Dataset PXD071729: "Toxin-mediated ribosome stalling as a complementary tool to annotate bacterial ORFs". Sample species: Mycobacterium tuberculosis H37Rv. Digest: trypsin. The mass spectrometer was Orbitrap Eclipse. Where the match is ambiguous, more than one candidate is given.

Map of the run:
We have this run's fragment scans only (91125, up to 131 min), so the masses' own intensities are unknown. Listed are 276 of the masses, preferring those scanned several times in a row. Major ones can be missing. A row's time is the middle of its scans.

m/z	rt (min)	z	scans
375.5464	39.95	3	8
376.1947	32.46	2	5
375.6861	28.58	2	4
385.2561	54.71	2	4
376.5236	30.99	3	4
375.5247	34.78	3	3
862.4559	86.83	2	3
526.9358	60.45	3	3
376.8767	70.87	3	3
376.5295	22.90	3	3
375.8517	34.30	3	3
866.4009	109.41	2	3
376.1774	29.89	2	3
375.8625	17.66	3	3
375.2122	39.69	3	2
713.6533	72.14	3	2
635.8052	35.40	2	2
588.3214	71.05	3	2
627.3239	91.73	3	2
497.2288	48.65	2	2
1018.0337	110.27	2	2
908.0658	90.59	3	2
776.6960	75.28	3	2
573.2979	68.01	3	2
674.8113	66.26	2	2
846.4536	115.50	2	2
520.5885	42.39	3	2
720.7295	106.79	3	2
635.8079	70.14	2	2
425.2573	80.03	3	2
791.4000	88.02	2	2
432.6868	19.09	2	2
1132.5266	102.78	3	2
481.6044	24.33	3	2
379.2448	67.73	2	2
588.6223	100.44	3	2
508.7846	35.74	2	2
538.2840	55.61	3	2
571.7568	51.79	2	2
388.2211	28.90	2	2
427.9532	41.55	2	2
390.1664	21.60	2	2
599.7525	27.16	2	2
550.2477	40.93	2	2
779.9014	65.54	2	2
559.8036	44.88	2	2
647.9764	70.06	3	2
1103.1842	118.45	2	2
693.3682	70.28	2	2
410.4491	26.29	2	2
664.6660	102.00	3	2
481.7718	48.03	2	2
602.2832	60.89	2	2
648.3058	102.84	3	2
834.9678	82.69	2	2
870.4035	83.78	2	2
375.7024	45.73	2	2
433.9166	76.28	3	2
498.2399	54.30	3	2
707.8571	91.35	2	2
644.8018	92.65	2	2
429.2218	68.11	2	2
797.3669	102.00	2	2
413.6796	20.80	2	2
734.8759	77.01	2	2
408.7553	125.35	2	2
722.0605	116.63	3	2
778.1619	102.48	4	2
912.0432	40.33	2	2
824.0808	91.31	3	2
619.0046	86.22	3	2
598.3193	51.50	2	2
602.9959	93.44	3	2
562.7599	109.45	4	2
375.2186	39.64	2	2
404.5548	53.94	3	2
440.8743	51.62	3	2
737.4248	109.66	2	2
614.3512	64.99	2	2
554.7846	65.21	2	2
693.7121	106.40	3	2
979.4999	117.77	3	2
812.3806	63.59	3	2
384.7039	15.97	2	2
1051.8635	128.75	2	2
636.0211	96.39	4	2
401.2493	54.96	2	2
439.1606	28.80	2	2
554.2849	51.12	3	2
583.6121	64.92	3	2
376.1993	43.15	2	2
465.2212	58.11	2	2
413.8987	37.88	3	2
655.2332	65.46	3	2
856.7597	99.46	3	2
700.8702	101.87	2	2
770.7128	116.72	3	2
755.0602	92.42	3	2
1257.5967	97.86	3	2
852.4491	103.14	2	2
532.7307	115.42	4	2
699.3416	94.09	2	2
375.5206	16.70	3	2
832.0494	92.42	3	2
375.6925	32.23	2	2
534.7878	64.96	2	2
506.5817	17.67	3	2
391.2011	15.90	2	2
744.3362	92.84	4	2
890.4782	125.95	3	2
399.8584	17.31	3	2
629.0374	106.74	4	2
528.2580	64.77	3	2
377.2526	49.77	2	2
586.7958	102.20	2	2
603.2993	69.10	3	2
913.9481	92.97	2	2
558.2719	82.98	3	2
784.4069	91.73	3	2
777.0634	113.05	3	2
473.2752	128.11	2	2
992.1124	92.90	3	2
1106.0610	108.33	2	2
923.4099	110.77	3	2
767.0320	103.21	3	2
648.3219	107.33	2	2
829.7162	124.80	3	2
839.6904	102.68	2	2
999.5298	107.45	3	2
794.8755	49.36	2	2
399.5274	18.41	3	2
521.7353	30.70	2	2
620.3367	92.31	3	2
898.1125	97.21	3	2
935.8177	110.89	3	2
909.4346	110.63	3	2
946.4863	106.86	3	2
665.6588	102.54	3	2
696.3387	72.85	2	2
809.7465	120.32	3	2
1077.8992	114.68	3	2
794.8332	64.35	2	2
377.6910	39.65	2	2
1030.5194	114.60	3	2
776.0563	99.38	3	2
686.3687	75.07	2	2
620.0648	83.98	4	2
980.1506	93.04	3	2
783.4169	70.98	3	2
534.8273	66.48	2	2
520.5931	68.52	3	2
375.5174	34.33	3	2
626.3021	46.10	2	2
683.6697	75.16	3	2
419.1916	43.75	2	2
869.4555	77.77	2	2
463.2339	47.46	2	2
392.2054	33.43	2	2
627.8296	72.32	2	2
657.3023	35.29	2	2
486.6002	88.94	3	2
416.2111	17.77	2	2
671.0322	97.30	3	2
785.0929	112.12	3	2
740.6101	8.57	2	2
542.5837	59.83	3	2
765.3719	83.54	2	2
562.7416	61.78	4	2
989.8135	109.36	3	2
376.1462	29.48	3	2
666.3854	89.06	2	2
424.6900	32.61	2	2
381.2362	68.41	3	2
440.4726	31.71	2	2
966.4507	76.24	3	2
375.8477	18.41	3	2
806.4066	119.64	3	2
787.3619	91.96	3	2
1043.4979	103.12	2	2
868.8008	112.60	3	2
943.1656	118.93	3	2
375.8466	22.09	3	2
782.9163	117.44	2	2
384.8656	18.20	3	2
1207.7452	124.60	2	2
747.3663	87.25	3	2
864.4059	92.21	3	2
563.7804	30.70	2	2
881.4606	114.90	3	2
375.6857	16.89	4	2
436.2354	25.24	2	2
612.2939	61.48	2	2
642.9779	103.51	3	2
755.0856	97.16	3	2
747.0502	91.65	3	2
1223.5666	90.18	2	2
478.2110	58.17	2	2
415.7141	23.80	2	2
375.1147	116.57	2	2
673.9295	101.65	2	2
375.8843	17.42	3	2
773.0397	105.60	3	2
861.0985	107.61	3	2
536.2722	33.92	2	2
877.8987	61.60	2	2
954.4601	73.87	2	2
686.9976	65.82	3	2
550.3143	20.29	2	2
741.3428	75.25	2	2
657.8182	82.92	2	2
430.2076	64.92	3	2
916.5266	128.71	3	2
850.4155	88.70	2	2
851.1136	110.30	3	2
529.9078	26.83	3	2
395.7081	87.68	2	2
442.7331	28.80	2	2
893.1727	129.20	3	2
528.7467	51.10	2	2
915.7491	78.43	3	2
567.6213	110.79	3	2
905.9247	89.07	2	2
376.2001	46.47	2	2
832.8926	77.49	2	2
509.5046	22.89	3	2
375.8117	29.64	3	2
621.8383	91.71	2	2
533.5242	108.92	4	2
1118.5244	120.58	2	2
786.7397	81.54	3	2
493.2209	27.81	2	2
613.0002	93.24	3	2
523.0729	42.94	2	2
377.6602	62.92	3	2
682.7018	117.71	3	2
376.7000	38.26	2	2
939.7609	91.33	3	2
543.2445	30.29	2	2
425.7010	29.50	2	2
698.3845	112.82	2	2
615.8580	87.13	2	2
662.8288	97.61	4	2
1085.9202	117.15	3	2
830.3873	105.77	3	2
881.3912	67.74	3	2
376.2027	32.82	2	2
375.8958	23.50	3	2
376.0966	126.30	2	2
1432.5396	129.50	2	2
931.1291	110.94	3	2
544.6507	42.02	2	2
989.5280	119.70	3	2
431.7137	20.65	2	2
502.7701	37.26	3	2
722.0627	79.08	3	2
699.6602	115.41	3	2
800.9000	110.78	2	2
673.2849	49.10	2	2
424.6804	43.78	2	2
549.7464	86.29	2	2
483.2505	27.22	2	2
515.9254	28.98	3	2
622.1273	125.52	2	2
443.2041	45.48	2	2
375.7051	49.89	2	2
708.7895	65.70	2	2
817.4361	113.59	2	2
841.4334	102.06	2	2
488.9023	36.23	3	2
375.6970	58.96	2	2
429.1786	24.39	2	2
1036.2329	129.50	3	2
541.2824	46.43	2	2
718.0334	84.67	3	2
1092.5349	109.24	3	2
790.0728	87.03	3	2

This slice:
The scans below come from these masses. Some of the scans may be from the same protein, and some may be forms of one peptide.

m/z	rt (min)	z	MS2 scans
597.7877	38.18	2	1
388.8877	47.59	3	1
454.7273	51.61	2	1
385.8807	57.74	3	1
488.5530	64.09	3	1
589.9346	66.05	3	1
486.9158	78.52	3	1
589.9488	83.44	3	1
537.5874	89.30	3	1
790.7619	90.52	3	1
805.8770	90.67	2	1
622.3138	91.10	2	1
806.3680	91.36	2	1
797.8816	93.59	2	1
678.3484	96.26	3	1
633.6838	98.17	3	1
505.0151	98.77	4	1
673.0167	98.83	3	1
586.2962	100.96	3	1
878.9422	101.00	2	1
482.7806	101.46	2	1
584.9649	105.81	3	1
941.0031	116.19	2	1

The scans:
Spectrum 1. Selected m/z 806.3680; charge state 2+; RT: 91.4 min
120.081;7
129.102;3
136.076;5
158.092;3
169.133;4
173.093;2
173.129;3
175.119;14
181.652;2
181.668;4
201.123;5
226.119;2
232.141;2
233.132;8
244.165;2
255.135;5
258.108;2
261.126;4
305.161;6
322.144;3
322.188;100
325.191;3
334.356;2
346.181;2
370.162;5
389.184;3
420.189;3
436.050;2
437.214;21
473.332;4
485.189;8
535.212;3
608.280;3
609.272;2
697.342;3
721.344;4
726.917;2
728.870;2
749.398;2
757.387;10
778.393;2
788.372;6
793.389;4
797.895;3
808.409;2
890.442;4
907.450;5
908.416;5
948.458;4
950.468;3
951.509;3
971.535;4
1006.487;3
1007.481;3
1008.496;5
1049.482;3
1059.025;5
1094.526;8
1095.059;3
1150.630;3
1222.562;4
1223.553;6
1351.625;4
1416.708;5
Suggested sequence: no peptide assigned

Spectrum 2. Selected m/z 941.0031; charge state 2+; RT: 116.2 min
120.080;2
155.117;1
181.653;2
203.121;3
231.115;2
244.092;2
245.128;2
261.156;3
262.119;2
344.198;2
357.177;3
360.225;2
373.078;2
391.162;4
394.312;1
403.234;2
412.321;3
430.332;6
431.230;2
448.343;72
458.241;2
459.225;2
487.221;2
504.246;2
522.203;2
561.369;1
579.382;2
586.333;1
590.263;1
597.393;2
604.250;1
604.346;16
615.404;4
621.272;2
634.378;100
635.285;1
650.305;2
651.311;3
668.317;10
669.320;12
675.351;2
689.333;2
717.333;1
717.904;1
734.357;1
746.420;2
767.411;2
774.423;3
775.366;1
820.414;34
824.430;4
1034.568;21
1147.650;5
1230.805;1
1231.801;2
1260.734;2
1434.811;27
Suggested sequence: VMFNELLPLGYPFVNK
Match probability: 0.99
Peak labels:
| m/z | ion |
|---|---|
| 1034.568 | y9 |
| 604.346 | y5 |
| 1147.650 | y10 |
| 824.430 | y7 |
| 203.121 | a2 |
| 261.156 | y2 |
| 1260.734 | y11 |
| 231.115 | b2 |
| 767.411 | y6 |
| 360.225 | y3 |
| 621.272 | b5 |
| 120.080 | imm. F |
| 734.357 | b6 |
| 717.333 | b6-NH3 |
| 604.250 | b5-NH3 |

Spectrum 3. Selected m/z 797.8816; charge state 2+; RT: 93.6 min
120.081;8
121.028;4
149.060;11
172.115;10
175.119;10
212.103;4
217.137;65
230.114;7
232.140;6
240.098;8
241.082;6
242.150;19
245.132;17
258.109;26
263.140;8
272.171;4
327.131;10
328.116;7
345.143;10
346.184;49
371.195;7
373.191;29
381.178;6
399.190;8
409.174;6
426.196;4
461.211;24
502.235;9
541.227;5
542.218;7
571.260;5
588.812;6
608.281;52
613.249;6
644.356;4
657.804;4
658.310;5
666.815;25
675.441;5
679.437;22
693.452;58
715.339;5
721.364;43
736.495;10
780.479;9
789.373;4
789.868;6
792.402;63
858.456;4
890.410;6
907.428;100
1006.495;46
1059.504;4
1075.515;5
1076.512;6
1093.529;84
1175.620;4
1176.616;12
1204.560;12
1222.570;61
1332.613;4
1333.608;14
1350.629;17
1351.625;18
Suggested sequence: MLQESVDALFDNGR
Match probability: 0.99
Peak labels:
| m/z | ion |
|---|---|
| 907.428 | y8 |
| 1093.529 | y10 |
| 217.137 | a2 |
| 792.402 | y7 |
| 1222.570 | y11 |
| 608.281 | y5 |
| 346.184 | y3 |
| 1006.495 | y9 |
| 721.364 | y6 |
| 373.191 | b3 |
| 258.109 | int QE |
| 666.815 | y12-H2O²⁺ |
| 461.211 | y4 |
| 242.150 | int LQ |
| 1351.625 | y12+i |
| 245.132 | b2 |
| 1350.629 | y12 |
| 1333.608 | y12-NH3 |
| 1204.560 | y11-H2O |
| 327.131 | int QES-H2O |
| 175.119 | y1 |
| 345.143 | int QES |
| 502.235 | b4 |
| 240.098 | int QE-H2O |
| 120.081 | imm. F |
| 371.195 | int LQE |
| 230.114 | int QE-CO |
| 789.868 | precursor-NH3²⁺+i |
| 232.140 | y2 |
| 1076.512 | y10-NH3 |
| 890.410 | y8-NH3 |
| 571.260 | b5-H2O |
| 1075.515 | y10-H2O |
| 1332.613 | y12-H2O |
| 789.373 | precursor-NH3²⁺ |

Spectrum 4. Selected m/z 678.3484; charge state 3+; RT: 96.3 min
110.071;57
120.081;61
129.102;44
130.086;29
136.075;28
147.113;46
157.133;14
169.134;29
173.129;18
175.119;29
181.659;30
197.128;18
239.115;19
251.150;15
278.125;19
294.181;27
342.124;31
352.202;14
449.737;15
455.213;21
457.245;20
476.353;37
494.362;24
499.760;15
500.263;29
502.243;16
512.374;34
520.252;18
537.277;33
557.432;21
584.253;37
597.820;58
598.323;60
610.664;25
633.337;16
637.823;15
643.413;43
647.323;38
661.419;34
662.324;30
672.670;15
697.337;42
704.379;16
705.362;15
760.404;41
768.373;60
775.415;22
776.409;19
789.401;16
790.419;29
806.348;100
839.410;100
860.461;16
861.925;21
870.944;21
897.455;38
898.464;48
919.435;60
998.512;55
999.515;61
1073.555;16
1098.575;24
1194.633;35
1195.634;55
Suggested sequence: M[Oxidation]GHIELAAPVTHIW[Trp->Kynurenin]YFK
Match probability: 0.90
Peak labels:
| m/z | ion |
|---|---|
| 839.410 | b8 |
| 999.515 | y7+i |
| 120.081 | imm. F |
| 598.323 | y9²⁺+i |
| 768.373 | b7 |
| 597.820 | y9²⁺ |
| 110.071 | imm. H |
| 998.512 | y7 |
| 147.113 | y1 |
| 129.102 | y1-H2O |
| 697.337 | b6 |
| 760.404 | y5 |
| 897.455 | y6 |
| 647.323 | y4 |
| 584.253 | b5 |
| 1194.633 | y9 |
| 342.124 | b3 |
| 169.134 | int PV-CO |
| 130.086 | y1-NH3 |
| 136.075 | imm. Y |
| 294.181 | y2 |
| 775.415 | b8-CH4SO |
| 455.213 | b4 |
| 457.245 | y3 |
| 239.115 | int TH |
| 278.125 | b3-CH4SO |
| 197.128 | int PV |
| 520.252 | b5-CH4SO |
| 704.379 | b7-CH4SO |
| 633.337 | y10²⁺ |
| 672.670 | precursor-NH3³⁺ |
| 251.150 | int HI |
| 499.760 | y7²⁺ |

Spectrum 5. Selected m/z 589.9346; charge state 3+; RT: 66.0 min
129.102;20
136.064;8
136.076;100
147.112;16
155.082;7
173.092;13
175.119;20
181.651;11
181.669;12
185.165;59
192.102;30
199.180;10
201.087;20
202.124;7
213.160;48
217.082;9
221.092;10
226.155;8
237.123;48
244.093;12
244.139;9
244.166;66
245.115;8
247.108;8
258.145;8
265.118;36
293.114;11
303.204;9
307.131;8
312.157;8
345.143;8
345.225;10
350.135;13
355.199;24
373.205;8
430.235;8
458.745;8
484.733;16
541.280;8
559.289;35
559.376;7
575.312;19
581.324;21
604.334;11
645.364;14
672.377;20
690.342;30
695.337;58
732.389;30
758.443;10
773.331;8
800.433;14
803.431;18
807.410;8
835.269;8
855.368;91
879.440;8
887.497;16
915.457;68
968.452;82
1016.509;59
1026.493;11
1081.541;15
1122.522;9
Suggested sequence: YGEYFTGAM[Oxidation]GAESIQK
Match probability: 0.90
Peak labels:
| m/z | ion |
|---|---|
| 136.076 | imm. Y |
| 732.389 | y7 |
| 129.102 | y1-H2O |
| 147.112 | y1 |
| 350.135 | b3 |
| 604.334 | y5 |
| 221.092 | b2 |
| 258.145 | y2-NH3 |
Probably mixed in: YTDQIWEPK [z=2] - y2 244.166, b2 265.118, y3 373.205, y4 559.289, y6 800.433, y7 915.457, y8 1016.509

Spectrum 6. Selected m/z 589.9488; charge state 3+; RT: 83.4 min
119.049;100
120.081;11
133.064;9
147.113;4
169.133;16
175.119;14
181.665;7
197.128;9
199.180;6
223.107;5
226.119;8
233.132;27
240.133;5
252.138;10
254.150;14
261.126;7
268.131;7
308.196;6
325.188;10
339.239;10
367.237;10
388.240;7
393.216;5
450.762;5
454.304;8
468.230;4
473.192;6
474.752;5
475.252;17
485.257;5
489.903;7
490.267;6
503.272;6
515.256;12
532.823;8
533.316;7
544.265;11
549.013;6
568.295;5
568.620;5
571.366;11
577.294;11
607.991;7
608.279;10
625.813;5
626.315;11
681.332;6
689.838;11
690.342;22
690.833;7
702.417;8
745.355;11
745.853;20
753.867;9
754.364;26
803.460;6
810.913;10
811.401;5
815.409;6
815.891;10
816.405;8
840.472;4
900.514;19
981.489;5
Suggested sequence: M[Oxidation]LQESVDALFDN[Deamidated]GRR
Match probability: 0.98
Peak labels:
| m/z | ion |
|---|---|
| 233.132 | a2 |
| 754.364 | y13²⁺ |
| 690.342 | y12²⁺ |
| 745.853 | y13-NH3²⁺ |
| 475.252 | y8²⁺ |
| 175.119 | y1 |
| 745.355 | y13-H2O²⁺ |
| 120.081 | imm. F |
| 325.188 | b3-CH4SO |
| 810.913 | y14²⁺ |
| 252.138 | y4²⁺ |
| 197.128 | b2-CH4SO |
| 261.126 | b2 |
| 388.240 | y3 |
| 681.332 | y12-H2O²⁺ |
| 503.272 | y4 |
| 625.813 | y11²⁺ |
| 568.620 | precursor-CH4SO³⁺ |
| 485.257 | y4-H2O |

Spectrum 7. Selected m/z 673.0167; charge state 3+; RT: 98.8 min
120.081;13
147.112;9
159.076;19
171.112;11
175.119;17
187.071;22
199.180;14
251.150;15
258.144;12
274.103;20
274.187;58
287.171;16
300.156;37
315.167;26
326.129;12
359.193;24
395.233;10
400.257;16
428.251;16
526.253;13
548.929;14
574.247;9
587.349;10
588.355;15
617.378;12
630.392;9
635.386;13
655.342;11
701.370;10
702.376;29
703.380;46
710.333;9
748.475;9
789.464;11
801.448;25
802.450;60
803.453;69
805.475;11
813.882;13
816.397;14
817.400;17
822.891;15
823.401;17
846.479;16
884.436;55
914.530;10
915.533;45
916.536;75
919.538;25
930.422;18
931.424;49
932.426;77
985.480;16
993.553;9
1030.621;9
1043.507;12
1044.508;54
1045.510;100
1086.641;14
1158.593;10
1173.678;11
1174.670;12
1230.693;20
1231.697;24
Suggested sequence: not identified

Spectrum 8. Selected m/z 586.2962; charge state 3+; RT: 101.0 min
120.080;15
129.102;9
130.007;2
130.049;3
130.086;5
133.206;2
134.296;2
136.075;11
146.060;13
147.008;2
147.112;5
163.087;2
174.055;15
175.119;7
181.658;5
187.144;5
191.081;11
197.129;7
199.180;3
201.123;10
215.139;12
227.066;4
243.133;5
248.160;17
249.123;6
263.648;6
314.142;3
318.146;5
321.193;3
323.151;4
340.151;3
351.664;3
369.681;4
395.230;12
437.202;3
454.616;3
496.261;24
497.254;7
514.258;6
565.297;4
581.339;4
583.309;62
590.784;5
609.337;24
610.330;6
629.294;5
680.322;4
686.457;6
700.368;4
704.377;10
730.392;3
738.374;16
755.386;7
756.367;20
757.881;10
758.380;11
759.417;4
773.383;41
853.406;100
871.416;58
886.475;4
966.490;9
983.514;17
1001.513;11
Suggested sequence: ELDRLEDIW[Trp->Kynurenin]STFTK
Match probability: 0.90
Peak labels:
| m/z | ion |
|---|---|
| 853.406 | b7-H2O |
| 583.309 | y5 |
| 871.416 | b7 |
| 773.383 | y6 |
| 496.261 | b4-H2O |
| 609.337 | b5-H2O |
| 756.367 | y6-NH3 |
| 248.160 | y2 |
| 738.374 | b6-H2O |
| 120.080 | imm. F |
| 215.139 | a2 |
| 395.230 | y3 |
| 1001.513 | y8 |
| 758.380 | y12²⁺+i |
| 757.881 | y12²⁺ |
| 966.490 | b8-H2O |
| 129.102 | y1-H2O |
| 755.386 | y6-H2O |
| 514.258 | b4 |
| 610.330 | b5-NH3 |
| 249.123 | b4-NH3²⁺ |
| 147.112 | y1 |
| 130.086 | y1-NH3 |
| 243.133 | b2 |
| 565.297 | y5-H2O |
| 700.368 | y11²⁺ |
| 886.475 | y7 |
| 340.151 | b3-H2O |
| 437.202 | int STFT |

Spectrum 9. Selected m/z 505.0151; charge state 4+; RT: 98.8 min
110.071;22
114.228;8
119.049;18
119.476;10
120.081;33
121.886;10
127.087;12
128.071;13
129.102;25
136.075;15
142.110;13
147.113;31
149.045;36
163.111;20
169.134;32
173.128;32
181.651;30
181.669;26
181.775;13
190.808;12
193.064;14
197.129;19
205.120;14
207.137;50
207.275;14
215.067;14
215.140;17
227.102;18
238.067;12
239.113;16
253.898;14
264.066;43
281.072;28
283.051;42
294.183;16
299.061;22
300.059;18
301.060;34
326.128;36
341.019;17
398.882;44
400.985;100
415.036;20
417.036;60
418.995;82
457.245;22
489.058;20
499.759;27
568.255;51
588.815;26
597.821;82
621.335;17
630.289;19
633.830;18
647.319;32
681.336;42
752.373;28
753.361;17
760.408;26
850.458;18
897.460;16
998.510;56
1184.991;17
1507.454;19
Compared with scan 4, the neutral mass is about 15.99 Da lighter. The peaks in common include that scan's y2, y3, y4, y5, y6, y7, y7²⁺ and y9²⁺. Moved by the same mass: scan 4's b3 to 326.128, b5 to 568.255, b6 to 681.336, b7 to 752.373.
Suggested sequence: MGHIELAAPVTHIW[Trp->Kynurenin]YFK
Match probability: 0.90
Peak labels:
| m/z | ion |
|---|---|
| 597.821 | y9²⁺ |
| 998.510 | y7 |
| 568.255 | b5 |
| 398.882 | y9³⁺ |
| 681.336 | b6 |
| 326.128 | b3 |
| 120.081 | imm. F |
| 647.319 | y4 |
| 147.113 | y1 |
| 752.373 | b7 |
| 499.759 | y7²⁺ |
| 588.815 | y9-H2O²⁺ |
| 760.408 | y5 |
| 129.102 | y1-H2O |
| 457.245 | y3 |
| 110.071 | imm. H |
| 630.289 | y4-NH3 |
| 294.183 | y2 |
| 897.460 | y6 |
| 136.075 | imm. Y |

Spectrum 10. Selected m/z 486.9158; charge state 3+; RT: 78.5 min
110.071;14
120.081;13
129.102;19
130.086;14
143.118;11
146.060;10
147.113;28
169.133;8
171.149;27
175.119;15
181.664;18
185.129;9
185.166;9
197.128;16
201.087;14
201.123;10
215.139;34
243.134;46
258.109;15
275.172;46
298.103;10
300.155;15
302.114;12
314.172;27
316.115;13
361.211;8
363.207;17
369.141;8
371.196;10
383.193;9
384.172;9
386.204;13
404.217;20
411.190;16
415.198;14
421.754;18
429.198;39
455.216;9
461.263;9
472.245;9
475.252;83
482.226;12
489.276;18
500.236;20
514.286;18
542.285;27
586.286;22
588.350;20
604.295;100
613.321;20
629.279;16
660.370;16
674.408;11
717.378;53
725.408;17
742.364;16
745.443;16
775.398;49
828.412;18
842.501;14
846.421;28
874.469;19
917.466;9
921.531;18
Suggested sequence: LEADLAELEAEGAK
Match probability: 0.99
Peak labels:
| m/z | ion |
|---|---|
| 604.295 | y6 |
| 475.252 | y5 |
| 717.378 | y7 |
| 243.134 | b2 |
| 275.172 | y3 |
| 429.198 | b4 |
| 215.139 | a2 |
| 846.421 | y8 |
| 147.113 | y1 |
| 314.172 | b3 |
| 542.285 | b5 |
| 586.286 | y6-H2O |
| 613.321 | b6 |
| 404.217 | y4 |
| 129.102 | y1-H2O |
| 514.286 | a5 |
| 828.412 | y8-H2O |
| 742.364 | b7 |
| 411.190 | b4-H2O |
| 300.155 | int ADL |
| 258.109 | int AEG |
| 130.086 | y1-NH3 |
| 201.087 | int EA |
| 415.198 | y8-NH3²⁺ |
| 386.204 | y4-H2O |
| 316.115 | int EAD |
| 371.196 | int ADLA |
| 201.123 | y2-NH3 |
| 298.103 | int EAD-H2O |
| 917.466 | y9 |
| 185.129 | int LA |
Probably mixed in: VVDWLVDK [z=2] - y3 361.211, y5 660.370, y6 775.398, y7 874.469

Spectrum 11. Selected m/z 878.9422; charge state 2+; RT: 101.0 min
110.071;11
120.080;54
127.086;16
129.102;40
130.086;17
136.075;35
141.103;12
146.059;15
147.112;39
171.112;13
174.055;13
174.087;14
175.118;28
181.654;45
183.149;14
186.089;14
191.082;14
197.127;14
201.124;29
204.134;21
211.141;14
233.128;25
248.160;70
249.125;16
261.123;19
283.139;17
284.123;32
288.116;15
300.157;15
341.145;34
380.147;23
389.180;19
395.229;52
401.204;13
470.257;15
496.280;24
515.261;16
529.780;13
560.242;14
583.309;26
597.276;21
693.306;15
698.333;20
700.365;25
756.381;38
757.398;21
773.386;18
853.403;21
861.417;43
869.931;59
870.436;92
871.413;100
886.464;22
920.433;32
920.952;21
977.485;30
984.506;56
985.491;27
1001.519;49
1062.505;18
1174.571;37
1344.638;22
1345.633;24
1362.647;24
Same neutral mass as scan 8, at another charge and at about the same time. Recurring here: that scan's b7, y1, y2, y3, y5, y6, y7 and y11²⁺.
Suggested sequence: ELDRLEDIW[Trp->Kynurenin]STFTK
Match probability: 0.90
Peak labels:
| m/z | ion |
|---|---|
| 871.413 | b7 |
| 870.436 | precursor-NH3²⁺ |
| 248.160 | y2 |
| 869.931 | precursor-H2O²⁺ |
| 984.506 | b8 |
| 120.080 | imm. F |
| 395.229 | y3 |
| 129.102 | y1-H2O |
| 147.112 | y1 |
| 756.381 | b6 |
| 1174.571 | b9 |
| 583.309 | y5 |
| 700.365 | y11²⁺ |
| 496.280 | y4 |
| 1362.647 | b11 |
| 1345.633 | b11-NH3 |
| 1344.638 | b11-H2O |
| 886.464 | y7 |
| 853.403 | b7-H2O |
| 773.386 | y6 |
| 130.086 | y1-NH3 |
| 249.125 | int TF |

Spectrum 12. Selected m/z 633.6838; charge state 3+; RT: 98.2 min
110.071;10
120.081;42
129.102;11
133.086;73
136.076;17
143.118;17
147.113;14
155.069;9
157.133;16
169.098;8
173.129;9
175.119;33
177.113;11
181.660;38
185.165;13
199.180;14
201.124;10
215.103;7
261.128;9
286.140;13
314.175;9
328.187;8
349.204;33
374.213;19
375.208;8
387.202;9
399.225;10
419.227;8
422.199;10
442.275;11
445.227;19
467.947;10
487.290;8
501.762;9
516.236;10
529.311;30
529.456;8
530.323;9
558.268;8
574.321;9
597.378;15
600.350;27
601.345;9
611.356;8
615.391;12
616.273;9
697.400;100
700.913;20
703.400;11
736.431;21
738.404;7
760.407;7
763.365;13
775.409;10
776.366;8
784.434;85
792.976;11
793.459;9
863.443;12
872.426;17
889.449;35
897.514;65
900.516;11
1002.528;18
Suggested sequence: ILM[Oxidation]LSSNNILSPASGRPL
Match probability: 0.99
Peak labels:
| m/z | ion |
|---|---|
| 697.400 | y7 |
| 784.434 | y8 |
| 897.514 | y9 |
| 889.449 | b8 |
| 349.204 | y7²⁺ |
| 529.311 | y5 |
| 600.350 | y6 |
| 374.213 | b3 |
| 1002.528 | b9 |
| 872.426 | b8-NH3 |
| 199.180 | a2 |
| 442.275 | y4 |
| 775.409 | b7 |
| 201.124 | int LS |
| 574.321 | b5 |
| 173.129 | int LS-CO |
| 261.128 | int LM[Oxidation] |
| 487.290 | b4 |
| 169.098 | int PA |

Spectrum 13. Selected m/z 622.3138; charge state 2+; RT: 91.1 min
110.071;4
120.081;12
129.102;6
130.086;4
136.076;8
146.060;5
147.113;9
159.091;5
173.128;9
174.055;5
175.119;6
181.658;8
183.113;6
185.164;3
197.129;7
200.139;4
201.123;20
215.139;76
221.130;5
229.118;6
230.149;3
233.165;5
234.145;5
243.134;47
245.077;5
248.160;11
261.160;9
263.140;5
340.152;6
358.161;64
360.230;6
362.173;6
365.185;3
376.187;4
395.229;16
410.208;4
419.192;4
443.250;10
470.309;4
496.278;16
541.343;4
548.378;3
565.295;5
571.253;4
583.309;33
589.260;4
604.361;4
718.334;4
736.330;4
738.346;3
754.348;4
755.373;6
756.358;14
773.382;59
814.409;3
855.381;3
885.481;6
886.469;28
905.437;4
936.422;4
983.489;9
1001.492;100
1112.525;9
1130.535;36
Compared with scan 8, the neutral mass is about 513.25 Da lighter. Recurring here: scan 8's y1, y2, y3, y5, y6, y7 and y8. Moved by the same mass: that scan's b7 to 358.161 (b3 here).
Suggested sequence: LEDIW[Trp->Kynurenin]STFTK
Match probability: 0.90
Peak labels:
| m/z | ion |
|---|---|
| 1001.492 | y8 |
| 215.139 | a2 |
| 358.161 | b3 |
| 773.382 | y6 |
| 243.134 | b2 |
| 1130.535 | y9 |
| 583.309 | y5 |
| 886.469 | y7 |
| 201.123 | int DI-CO |
| 395.229 | y3 |
| 496.278 | y4 |
| 756.358 | y6-NH3 |
| 120.081 | imm. F |
| 248.160 | y2 |
| 983.489 | y8-H2O |
| 1112.525 | y9-H2O |
| 147.113 | y1 |
| 129.102 | y1-H2O |
| 229.118 | int DI |
| 755.373 | y6-H2O |
| 340.152 | b3-H2O |
| 245.077 | int ED |
| 565.295 | y5-H2O |
| 159.091 | imm. W |
| 419.192 | int DIW[Trp->Kynurenin] |
| 130.086 | y1-NH3 |
| 230.149 | y2-H2O |

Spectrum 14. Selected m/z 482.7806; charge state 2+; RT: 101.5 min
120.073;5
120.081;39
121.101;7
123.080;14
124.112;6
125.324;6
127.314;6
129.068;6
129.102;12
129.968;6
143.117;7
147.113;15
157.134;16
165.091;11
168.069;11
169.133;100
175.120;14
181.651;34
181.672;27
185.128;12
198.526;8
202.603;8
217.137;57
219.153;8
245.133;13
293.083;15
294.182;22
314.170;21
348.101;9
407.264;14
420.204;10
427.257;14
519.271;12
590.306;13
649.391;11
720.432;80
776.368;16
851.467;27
Suggested sequence: LMALELFK
Match probability: 0.99
Peak labels:
| m/z | ion |
|---|---|
| 720.432 | y6 |
| 217.137 | a2 |
| 120.081 | imm. F |
| 851.467 | y7 |
| 294.182 | y2 |
| 314.170 | int ALE |
| 157.134 | int AL-CO |
| 147.113 | y1 |
| 427.257 | int ALEL |
| 407.264 | y3 |
| 245.133 | b2 |
| 185.128 | int AL |
| 519.271 | y4-NH3 |
| 129.102 | y1-H2O |
| 649.391 | y5 |

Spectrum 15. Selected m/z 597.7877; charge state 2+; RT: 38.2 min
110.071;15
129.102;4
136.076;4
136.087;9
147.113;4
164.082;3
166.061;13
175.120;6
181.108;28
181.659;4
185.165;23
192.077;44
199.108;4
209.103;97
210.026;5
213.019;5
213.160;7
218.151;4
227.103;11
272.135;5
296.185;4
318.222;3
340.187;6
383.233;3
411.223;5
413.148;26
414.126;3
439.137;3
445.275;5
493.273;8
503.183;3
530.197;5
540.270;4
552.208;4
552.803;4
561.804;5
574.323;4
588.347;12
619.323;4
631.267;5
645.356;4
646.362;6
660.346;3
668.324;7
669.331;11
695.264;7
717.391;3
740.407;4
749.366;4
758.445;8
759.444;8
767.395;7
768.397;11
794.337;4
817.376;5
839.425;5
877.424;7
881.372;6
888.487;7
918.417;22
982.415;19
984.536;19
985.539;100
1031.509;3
Suggested sequence: VITSVDEEM[Oxidation]R
Match probability: 0.80
Also possible: anything else (prob. 0.20)
Peak labels:
| m/z | ion |
|---|---|
| 185.165 | a2 |
| 918.417 | y8-CH4SO |
| 982.415 | y8 |
| 213.160 | b2 |
| 695.264 | y5 |
| 881.372 | y7 |
| 175.120 | y1 |
| 817.376 | y7-CH4SO |
| 631.267 | y5-CH4SO |
| 794.337 | y6 |
| 383.233 | b4-H2O |
| 1031.509 | y9-CH4SO |

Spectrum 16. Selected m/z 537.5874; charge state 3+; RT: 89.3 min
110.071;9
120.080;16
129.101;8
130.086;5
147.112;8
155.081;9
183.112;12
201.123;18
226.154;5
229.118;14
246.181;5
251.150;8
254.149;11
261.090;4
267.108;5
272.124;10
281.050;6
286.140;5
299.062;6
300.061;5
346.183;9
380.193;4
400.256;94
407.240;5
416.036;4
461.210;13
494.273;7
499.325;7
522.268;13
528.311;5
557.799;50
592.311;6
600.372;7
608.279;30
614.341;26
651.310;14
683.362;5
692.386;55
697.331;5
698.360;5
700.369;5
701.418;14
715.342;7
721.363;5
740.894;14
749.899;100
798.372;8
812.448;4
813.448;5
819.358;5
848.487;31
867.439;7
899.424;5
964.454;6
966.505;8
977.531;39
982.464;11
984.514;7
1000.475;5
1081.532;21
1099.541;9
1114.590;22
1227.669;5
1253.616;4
Against scan 3, the neutral mass is about 15.99 Da heavier. Shared peaks include scan 3's y3, y4, y5 and y6.
Suggested sequence: M[Oxidation]LQESVDALFDNGR
Match probability: 0.90
Peak labels:
| m/z | ion |
|---|---|
| 608.279 | y5 |
| 120.080 | imm. F |
| 461.210 | y4 |
| 346.183 | y3 |
| 819.358 | b7 |
| 721.363 | y6 |
Probably mixed in: IDGVLHEFTTVPGVK [z=3] - y1 147.112, b2 229.118, y2 246.181, b3 286.140, y4 400.256, y5 499.325, y6 600.372, y7 701.418, y8 848.487, y9 977.531, y10 1114.590, y11 1227.669

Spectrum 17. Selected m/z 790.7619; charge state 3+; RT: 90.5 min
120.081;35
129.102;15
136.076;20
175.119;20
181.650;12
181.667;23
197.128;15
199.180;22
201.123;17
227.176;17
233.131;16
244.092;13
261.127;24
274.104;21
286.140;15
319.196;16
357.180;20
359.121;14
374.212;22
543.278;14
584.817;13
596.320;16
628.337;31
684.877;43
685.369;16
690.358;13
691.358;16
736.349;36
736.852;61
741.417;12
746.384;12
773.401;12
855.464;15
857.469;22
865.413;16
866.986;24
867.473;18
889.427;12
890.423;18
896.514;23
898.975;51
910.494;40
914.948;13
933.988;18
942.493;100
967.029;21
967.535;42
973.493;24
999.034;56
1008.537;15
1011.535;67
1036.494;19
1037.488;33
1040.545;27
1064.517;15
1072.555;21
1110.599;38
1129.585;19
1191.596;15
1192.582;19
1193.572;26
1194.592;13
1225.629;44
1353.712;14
Suggested sequence: ILM[Oxidation]LSSNNILSPASGRPLAM[Oxidation]PR
Match probability: 0.90
Peak labels:
| m/z | ion |
|---|---|
| 942.493 | y18²⁺ |
| 999.034 | y19²⁺ |
| 898.975 | y17²⁺ |
| 684.877 | y13²⁺ |
| 967.535 | b19-H2O²⁺ |
| 910.494 | y18-CH4SO²⁺ |
| 628.337 | y12²⁺ |
| 199.180 | a2 |
| 374.212 | b3 |
| 967.029 | y19-CH4SO²⁺ |
| 1072.555 | y20²⁺ |
| 175.119 | y1 |
| 933.988 | y18-NH3²⁺ |
| 227.176 | b2 |
| 855.464 | y16²⁺ |
| 1353.712 | b13-NH3 |
| 584.817 | y11²⁺ |
| 741.417 | y14²⁺ |

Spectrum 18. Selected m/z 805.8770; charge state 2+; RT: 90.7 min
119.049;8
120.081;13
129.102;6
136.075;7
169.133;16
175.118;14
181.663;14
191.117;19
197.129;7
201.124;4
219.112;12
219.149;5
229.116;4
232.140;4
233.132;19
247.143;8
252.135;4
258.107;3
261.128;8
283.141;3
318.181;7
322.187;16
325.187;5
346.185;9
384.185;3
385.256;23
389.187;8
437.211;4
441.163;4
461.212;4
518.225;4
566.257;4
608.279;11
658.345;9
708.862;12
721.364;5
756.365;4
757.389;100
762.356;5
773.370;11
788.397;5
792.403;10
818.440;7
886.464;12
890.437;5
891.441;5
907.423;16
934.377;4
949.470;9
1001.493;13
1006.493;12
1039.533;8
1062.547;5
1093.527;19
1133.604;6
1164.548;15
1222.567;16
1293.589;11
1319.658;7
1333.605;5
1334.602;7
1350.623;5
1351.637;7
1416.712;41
The same neutral mass as scan 16, in a different charge state. Shared peaks include that scan's y3, y4, y5 and y6.
Suggested sequence: M[Oxidation]LQESVDALFDNGR
Match probability: 0.99
Peak labels:
| m/z | ion |
|---|---|
| 1093.527 | y10 |
| 233.132 | a2 |
| 907.423 | y8 |
| 1222.567 | y11 |
| 175.118 | y1 |
| 120.081 | imm. F |
| 1006.493 | y9 |
| 608.279 | y5 |
| 792.403 | y7 |
| 346.185 | y3 |
| 389.187 | b3 |
| 261.128 | b2 |
| 197.129 | b2-CH4SO |
| 1351.637 | y12+i |
| 1334.602 | y12-NH3+i |
| 1350.623 | y12 |
| 721.364 | y6 |
| 1333.605 | y12-NH3 |
| 325.187 | b3-CH4SO |
| 461.212 | y4 |
| 232.140 | y2 |
| 518.225 | b4 |

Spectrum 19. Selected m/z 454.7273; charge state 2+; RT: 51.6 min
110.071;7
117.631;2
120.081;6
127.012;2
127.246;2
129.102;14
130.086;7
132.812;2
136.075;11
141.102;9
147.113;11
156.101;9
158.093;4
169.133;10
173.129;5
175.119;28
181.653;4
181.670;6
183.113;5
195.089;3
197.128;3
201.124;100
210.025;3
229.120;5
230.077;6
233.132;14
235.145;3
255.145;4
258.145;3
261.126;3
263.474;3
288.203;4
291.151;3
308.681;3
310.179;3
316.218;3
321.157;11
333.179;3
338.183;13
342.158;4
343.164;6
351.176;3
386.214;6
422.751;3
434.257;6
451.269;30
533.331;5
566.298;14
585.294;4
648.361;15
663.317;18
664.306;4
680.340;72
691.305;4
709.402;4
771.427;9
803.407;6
Suggested sequence: DLNDLYR
Match probability: 0.75
Also possible: DINDIYR (prob. 0.20)
Leucine and isoleucine cannot be told apart here.
Peak labels (first sequence):
| m/z | ion |
|---|---|
| 201.124 | a2 |
| 680.340 | y5 |
| 451.269 | y3 |
| 175.119 | y1 |
| 663.317 | y5-NH3 |
| 566.298 | y4 |
| 338.183 | y2 |
| 321.157 | y2-NH3 |
| 136.075 | imm. Y |
| 230.077 | int ND |
| 343.164 | b3 |
| 229.120 | b2 |
| 158.093 | y1-NH3 |

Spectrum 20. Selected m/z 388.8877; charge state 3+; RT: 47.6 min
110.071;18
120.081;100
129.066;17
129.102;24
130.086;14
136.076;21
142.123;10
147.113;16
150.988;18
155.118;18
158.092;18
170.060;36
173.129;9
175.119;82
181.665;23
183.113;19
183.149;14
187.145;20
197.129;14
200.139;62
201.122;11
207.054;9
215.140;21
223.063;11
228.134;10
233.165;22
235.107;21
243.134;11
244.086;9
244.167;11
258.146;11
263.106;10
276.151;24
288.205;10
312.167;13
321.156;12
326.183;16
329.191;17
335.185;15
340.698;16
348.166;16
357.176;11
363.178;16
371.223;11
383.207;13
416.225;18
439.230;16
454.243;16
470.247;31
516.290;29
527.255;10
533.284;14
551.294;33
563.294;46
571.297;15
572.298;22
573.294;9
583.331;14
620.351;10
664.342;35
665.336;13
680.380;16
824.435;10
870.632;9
Suggested sequence: AGVLGSPIAHSR
Match probability: 0.99
Peak labels:
| m/z | ion |
|---|---|
| 175.119 | y1 |
| 200.139 | a3 |
| 470.247 | y4 |
| 110.071 | imm. H |
| 158.092 | y1-NH3 |
| 129.066 | b2 |
| 340.698 | y6²⁺ |
| 680.380 | y6 |
| 583.331 | y5 |
| 258.146 | int LGS |
| 824.435 | y8 |
| 228.134 | b3 |

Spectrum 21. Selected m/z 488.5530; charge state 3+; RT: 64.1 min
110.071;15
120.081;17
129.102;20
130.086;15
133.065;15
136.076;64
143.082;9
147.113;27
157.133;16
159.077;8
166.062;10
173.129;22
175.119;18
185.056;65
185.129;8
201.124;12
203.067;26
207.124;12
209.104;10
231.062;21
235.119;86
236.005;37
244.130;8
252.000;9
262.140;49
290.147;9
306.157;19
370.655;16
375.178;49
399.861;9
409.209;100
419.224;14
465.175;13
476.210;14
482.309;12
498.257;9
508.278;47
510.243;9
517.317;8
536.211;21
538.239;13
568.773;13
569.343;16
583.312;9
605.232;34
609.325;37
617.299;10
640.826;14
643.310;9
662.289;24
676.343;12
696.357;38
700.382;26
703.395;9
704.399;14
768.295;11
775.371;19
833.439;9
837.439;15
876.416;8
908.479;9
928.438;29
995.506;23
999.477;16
Suggested sequence: no peptide assigned
Several fragments fit a peptide of similar m/z: LADAVSAHMSPPLR [z=3] - y1 175.119, b2 185.129, y4 482.309, y5 569.343, y6 700.382, y7 837.439, y8 908.479, y9 995.506

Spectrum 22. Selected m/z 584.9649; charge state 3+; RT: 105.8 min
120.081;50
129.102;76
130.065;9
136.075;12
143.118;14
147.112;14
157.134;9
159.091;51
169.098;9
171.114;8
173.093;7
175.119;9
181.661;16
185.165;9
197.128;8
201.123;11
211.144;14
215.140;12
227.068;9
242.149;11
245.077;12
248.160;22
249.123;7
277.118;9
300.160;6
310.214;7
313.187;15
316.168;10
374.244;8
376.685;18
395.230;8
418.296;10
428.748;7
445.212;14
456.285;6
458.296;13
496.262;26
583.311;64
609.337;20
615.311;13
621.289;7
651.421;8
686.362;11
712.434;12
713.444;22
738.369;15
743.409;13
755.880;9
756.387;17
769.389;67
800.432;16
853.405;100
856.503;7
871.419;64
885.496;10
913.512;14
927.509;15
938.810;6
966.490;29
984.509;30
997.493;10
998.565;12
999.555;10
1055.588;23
Against scan 8, the neutral mass is about 3.99 Da lighter. The peaks in common include that scan's b7, y1, y2, y3 and y5. Moved by the same mass, divided by the ion's charge: that scan's y6 to 769.389, y12²⁺ to 755.880.
Suggested sequence: ELDRLEDIWSTFTK
Match probability: 0.99
Peak labels:
| m/z | ion |
|---|---|
| 853.405 | b7-H2O |
| 129.102 | y1-H2O |
| 769.389 | y6 |
| 871.419 | b7 |
| 583.311 | y5 |
| 159.091 | imm. W |
| 120.081 | imm. F |
| 984.509 | b8 |
| 966.490 | b8-H2O |
| 248.160 | y2 |
| 609.337 | b5-H2O |
| 376.685 | y6-NH3²⁺ |
| 756.387 | b6 |
| 738.369 | b6-H2O |
| 147.112 | y1 |
| 215.140 | a2 |
| 245.077 | int ED |
| 997.493 | y8 |
| 755.880 | y12²⁺ |
| 227.068 | int ED-H2O |
| 395.230 | y3 |
| 249.123 | b4-NH3²⁺ |

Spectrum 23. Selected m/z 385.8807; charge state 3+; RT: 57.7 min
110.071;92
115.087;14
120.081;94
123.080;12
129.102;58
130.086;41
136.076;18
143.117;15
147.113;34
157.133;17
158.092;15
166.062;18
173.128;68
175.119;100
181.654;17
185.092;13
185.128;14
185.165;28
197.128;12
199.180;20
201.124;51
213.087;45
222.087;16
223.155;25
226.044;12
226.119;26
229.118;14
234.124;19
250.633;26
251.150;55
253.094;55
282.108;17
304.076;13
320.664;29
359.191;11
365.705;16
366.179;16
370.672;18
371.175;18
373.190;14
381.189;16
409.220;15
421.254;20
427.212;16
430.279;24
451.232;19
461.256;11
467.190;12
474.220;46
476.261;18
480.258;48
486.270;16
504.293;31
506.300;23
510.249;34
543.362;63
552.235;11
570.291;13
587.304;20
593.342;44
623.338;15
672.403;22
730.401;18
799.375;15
Suggested sequence: SPQLHLAAYR
Match probability: 0.99
Peak labels:
| m/z | ion |
|---|---|
| 175.119 | y1 |
| 110.071 | imm. H |
| 480.258 | y4 |
| 593.342 | y5 |
| 136.076 | imm. Y |
| 730.401 | y6 |
| 476.261 | int PQLH |
| 365.705 | y6²⁺ |
| 158.092 | y1-NH3 |
| 409.220 | y3 |
| 185.092 | b2 |

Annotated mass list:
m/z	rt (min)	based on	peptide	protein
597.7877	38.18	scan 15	VITSVDEEM[Oxidation]R (uncertain)	rpoC, if the peptide is right
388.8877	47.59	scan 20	AGVLGSPIAHSR	aroE
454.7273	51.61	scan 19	DLNDLYR (I or L uncertain)	rpoC (or a close relative)
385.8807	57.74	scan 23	SPQLHLAAYR	aroE
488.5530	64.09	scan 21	not assigned	-
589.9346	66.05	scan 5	YGEYFTGAM[Oxidation]GAESIQK	rpoC
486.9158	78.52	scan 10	LEADLAELEAEGAK	rpoC
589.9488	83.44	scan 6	M[Oxidation]LQESVDALFDN[Deamidated]GRR	rpoC
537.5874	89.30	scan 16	M[Oxidation]LQESVDALFDNGR	rpoC
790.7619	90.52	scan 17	ILM[Oxidation]LSSNNILSPASGRPLAM[Oxidation]PR	rpoC
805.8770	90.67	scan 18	M[Oxidation]LQESVDALFDNGR	rpoC
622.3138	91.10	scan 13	LEDIW[Trp->Kynurenin]STFTK	rpoC
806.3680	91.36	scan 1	not assigned	-
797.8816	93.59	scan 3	MLQESVDALFDNGR	rpoC
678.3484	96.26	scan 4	M[Oxidation]GHIELAAPVTHIW[Trp->Kynurenin]YFK	rpoC
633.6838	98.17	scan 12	ILM[Oxidation]LSSNNILSPASGRPL	rpoC
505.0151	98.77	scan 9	MGHIELAAPVTHIW[Trp->Kynurenin]YFK	rpoC
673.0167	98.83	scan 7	not assigned	-
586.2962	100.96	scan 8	ELDRLEDIW[Trp->Kynurenin]STFTK	rpoC
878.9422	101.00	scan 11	ELDRLEDIW[Trp->Kynurenin]STFTK	rpoC
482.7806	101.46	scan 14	LMALELFK	rpoC
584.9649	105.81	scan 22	ELDRLEDIWSTFTK	rpoC
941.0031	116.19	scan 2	VMFNELLPLGYPFVNK	rpoC

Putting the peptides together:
- Scans 2, 3, 4, 5, 6, 8, 9, 10, 11, 12, 13, 14, 16, 17, 18, 19 and 22: 12 peptides of DNA-directed RNA polymerase subunit beta' (rpoC, P9WGY7). These scans cover residues 92-108, 177-190, 215-228, 248-263, 339-345, 373-387, 446-453, 557-578 and 671-686 of its 1316 residues. 1 of the peptides could also come from a close relative. Scan 15 may belong here too.
- Scans 20 and 23: 2 peptides of Probable shikimate 5-dehydrogenase AroE (5-dehydroshikimate reductase) (aroE, I6Y120). These scans cover residues 8-29 of its 269 residues.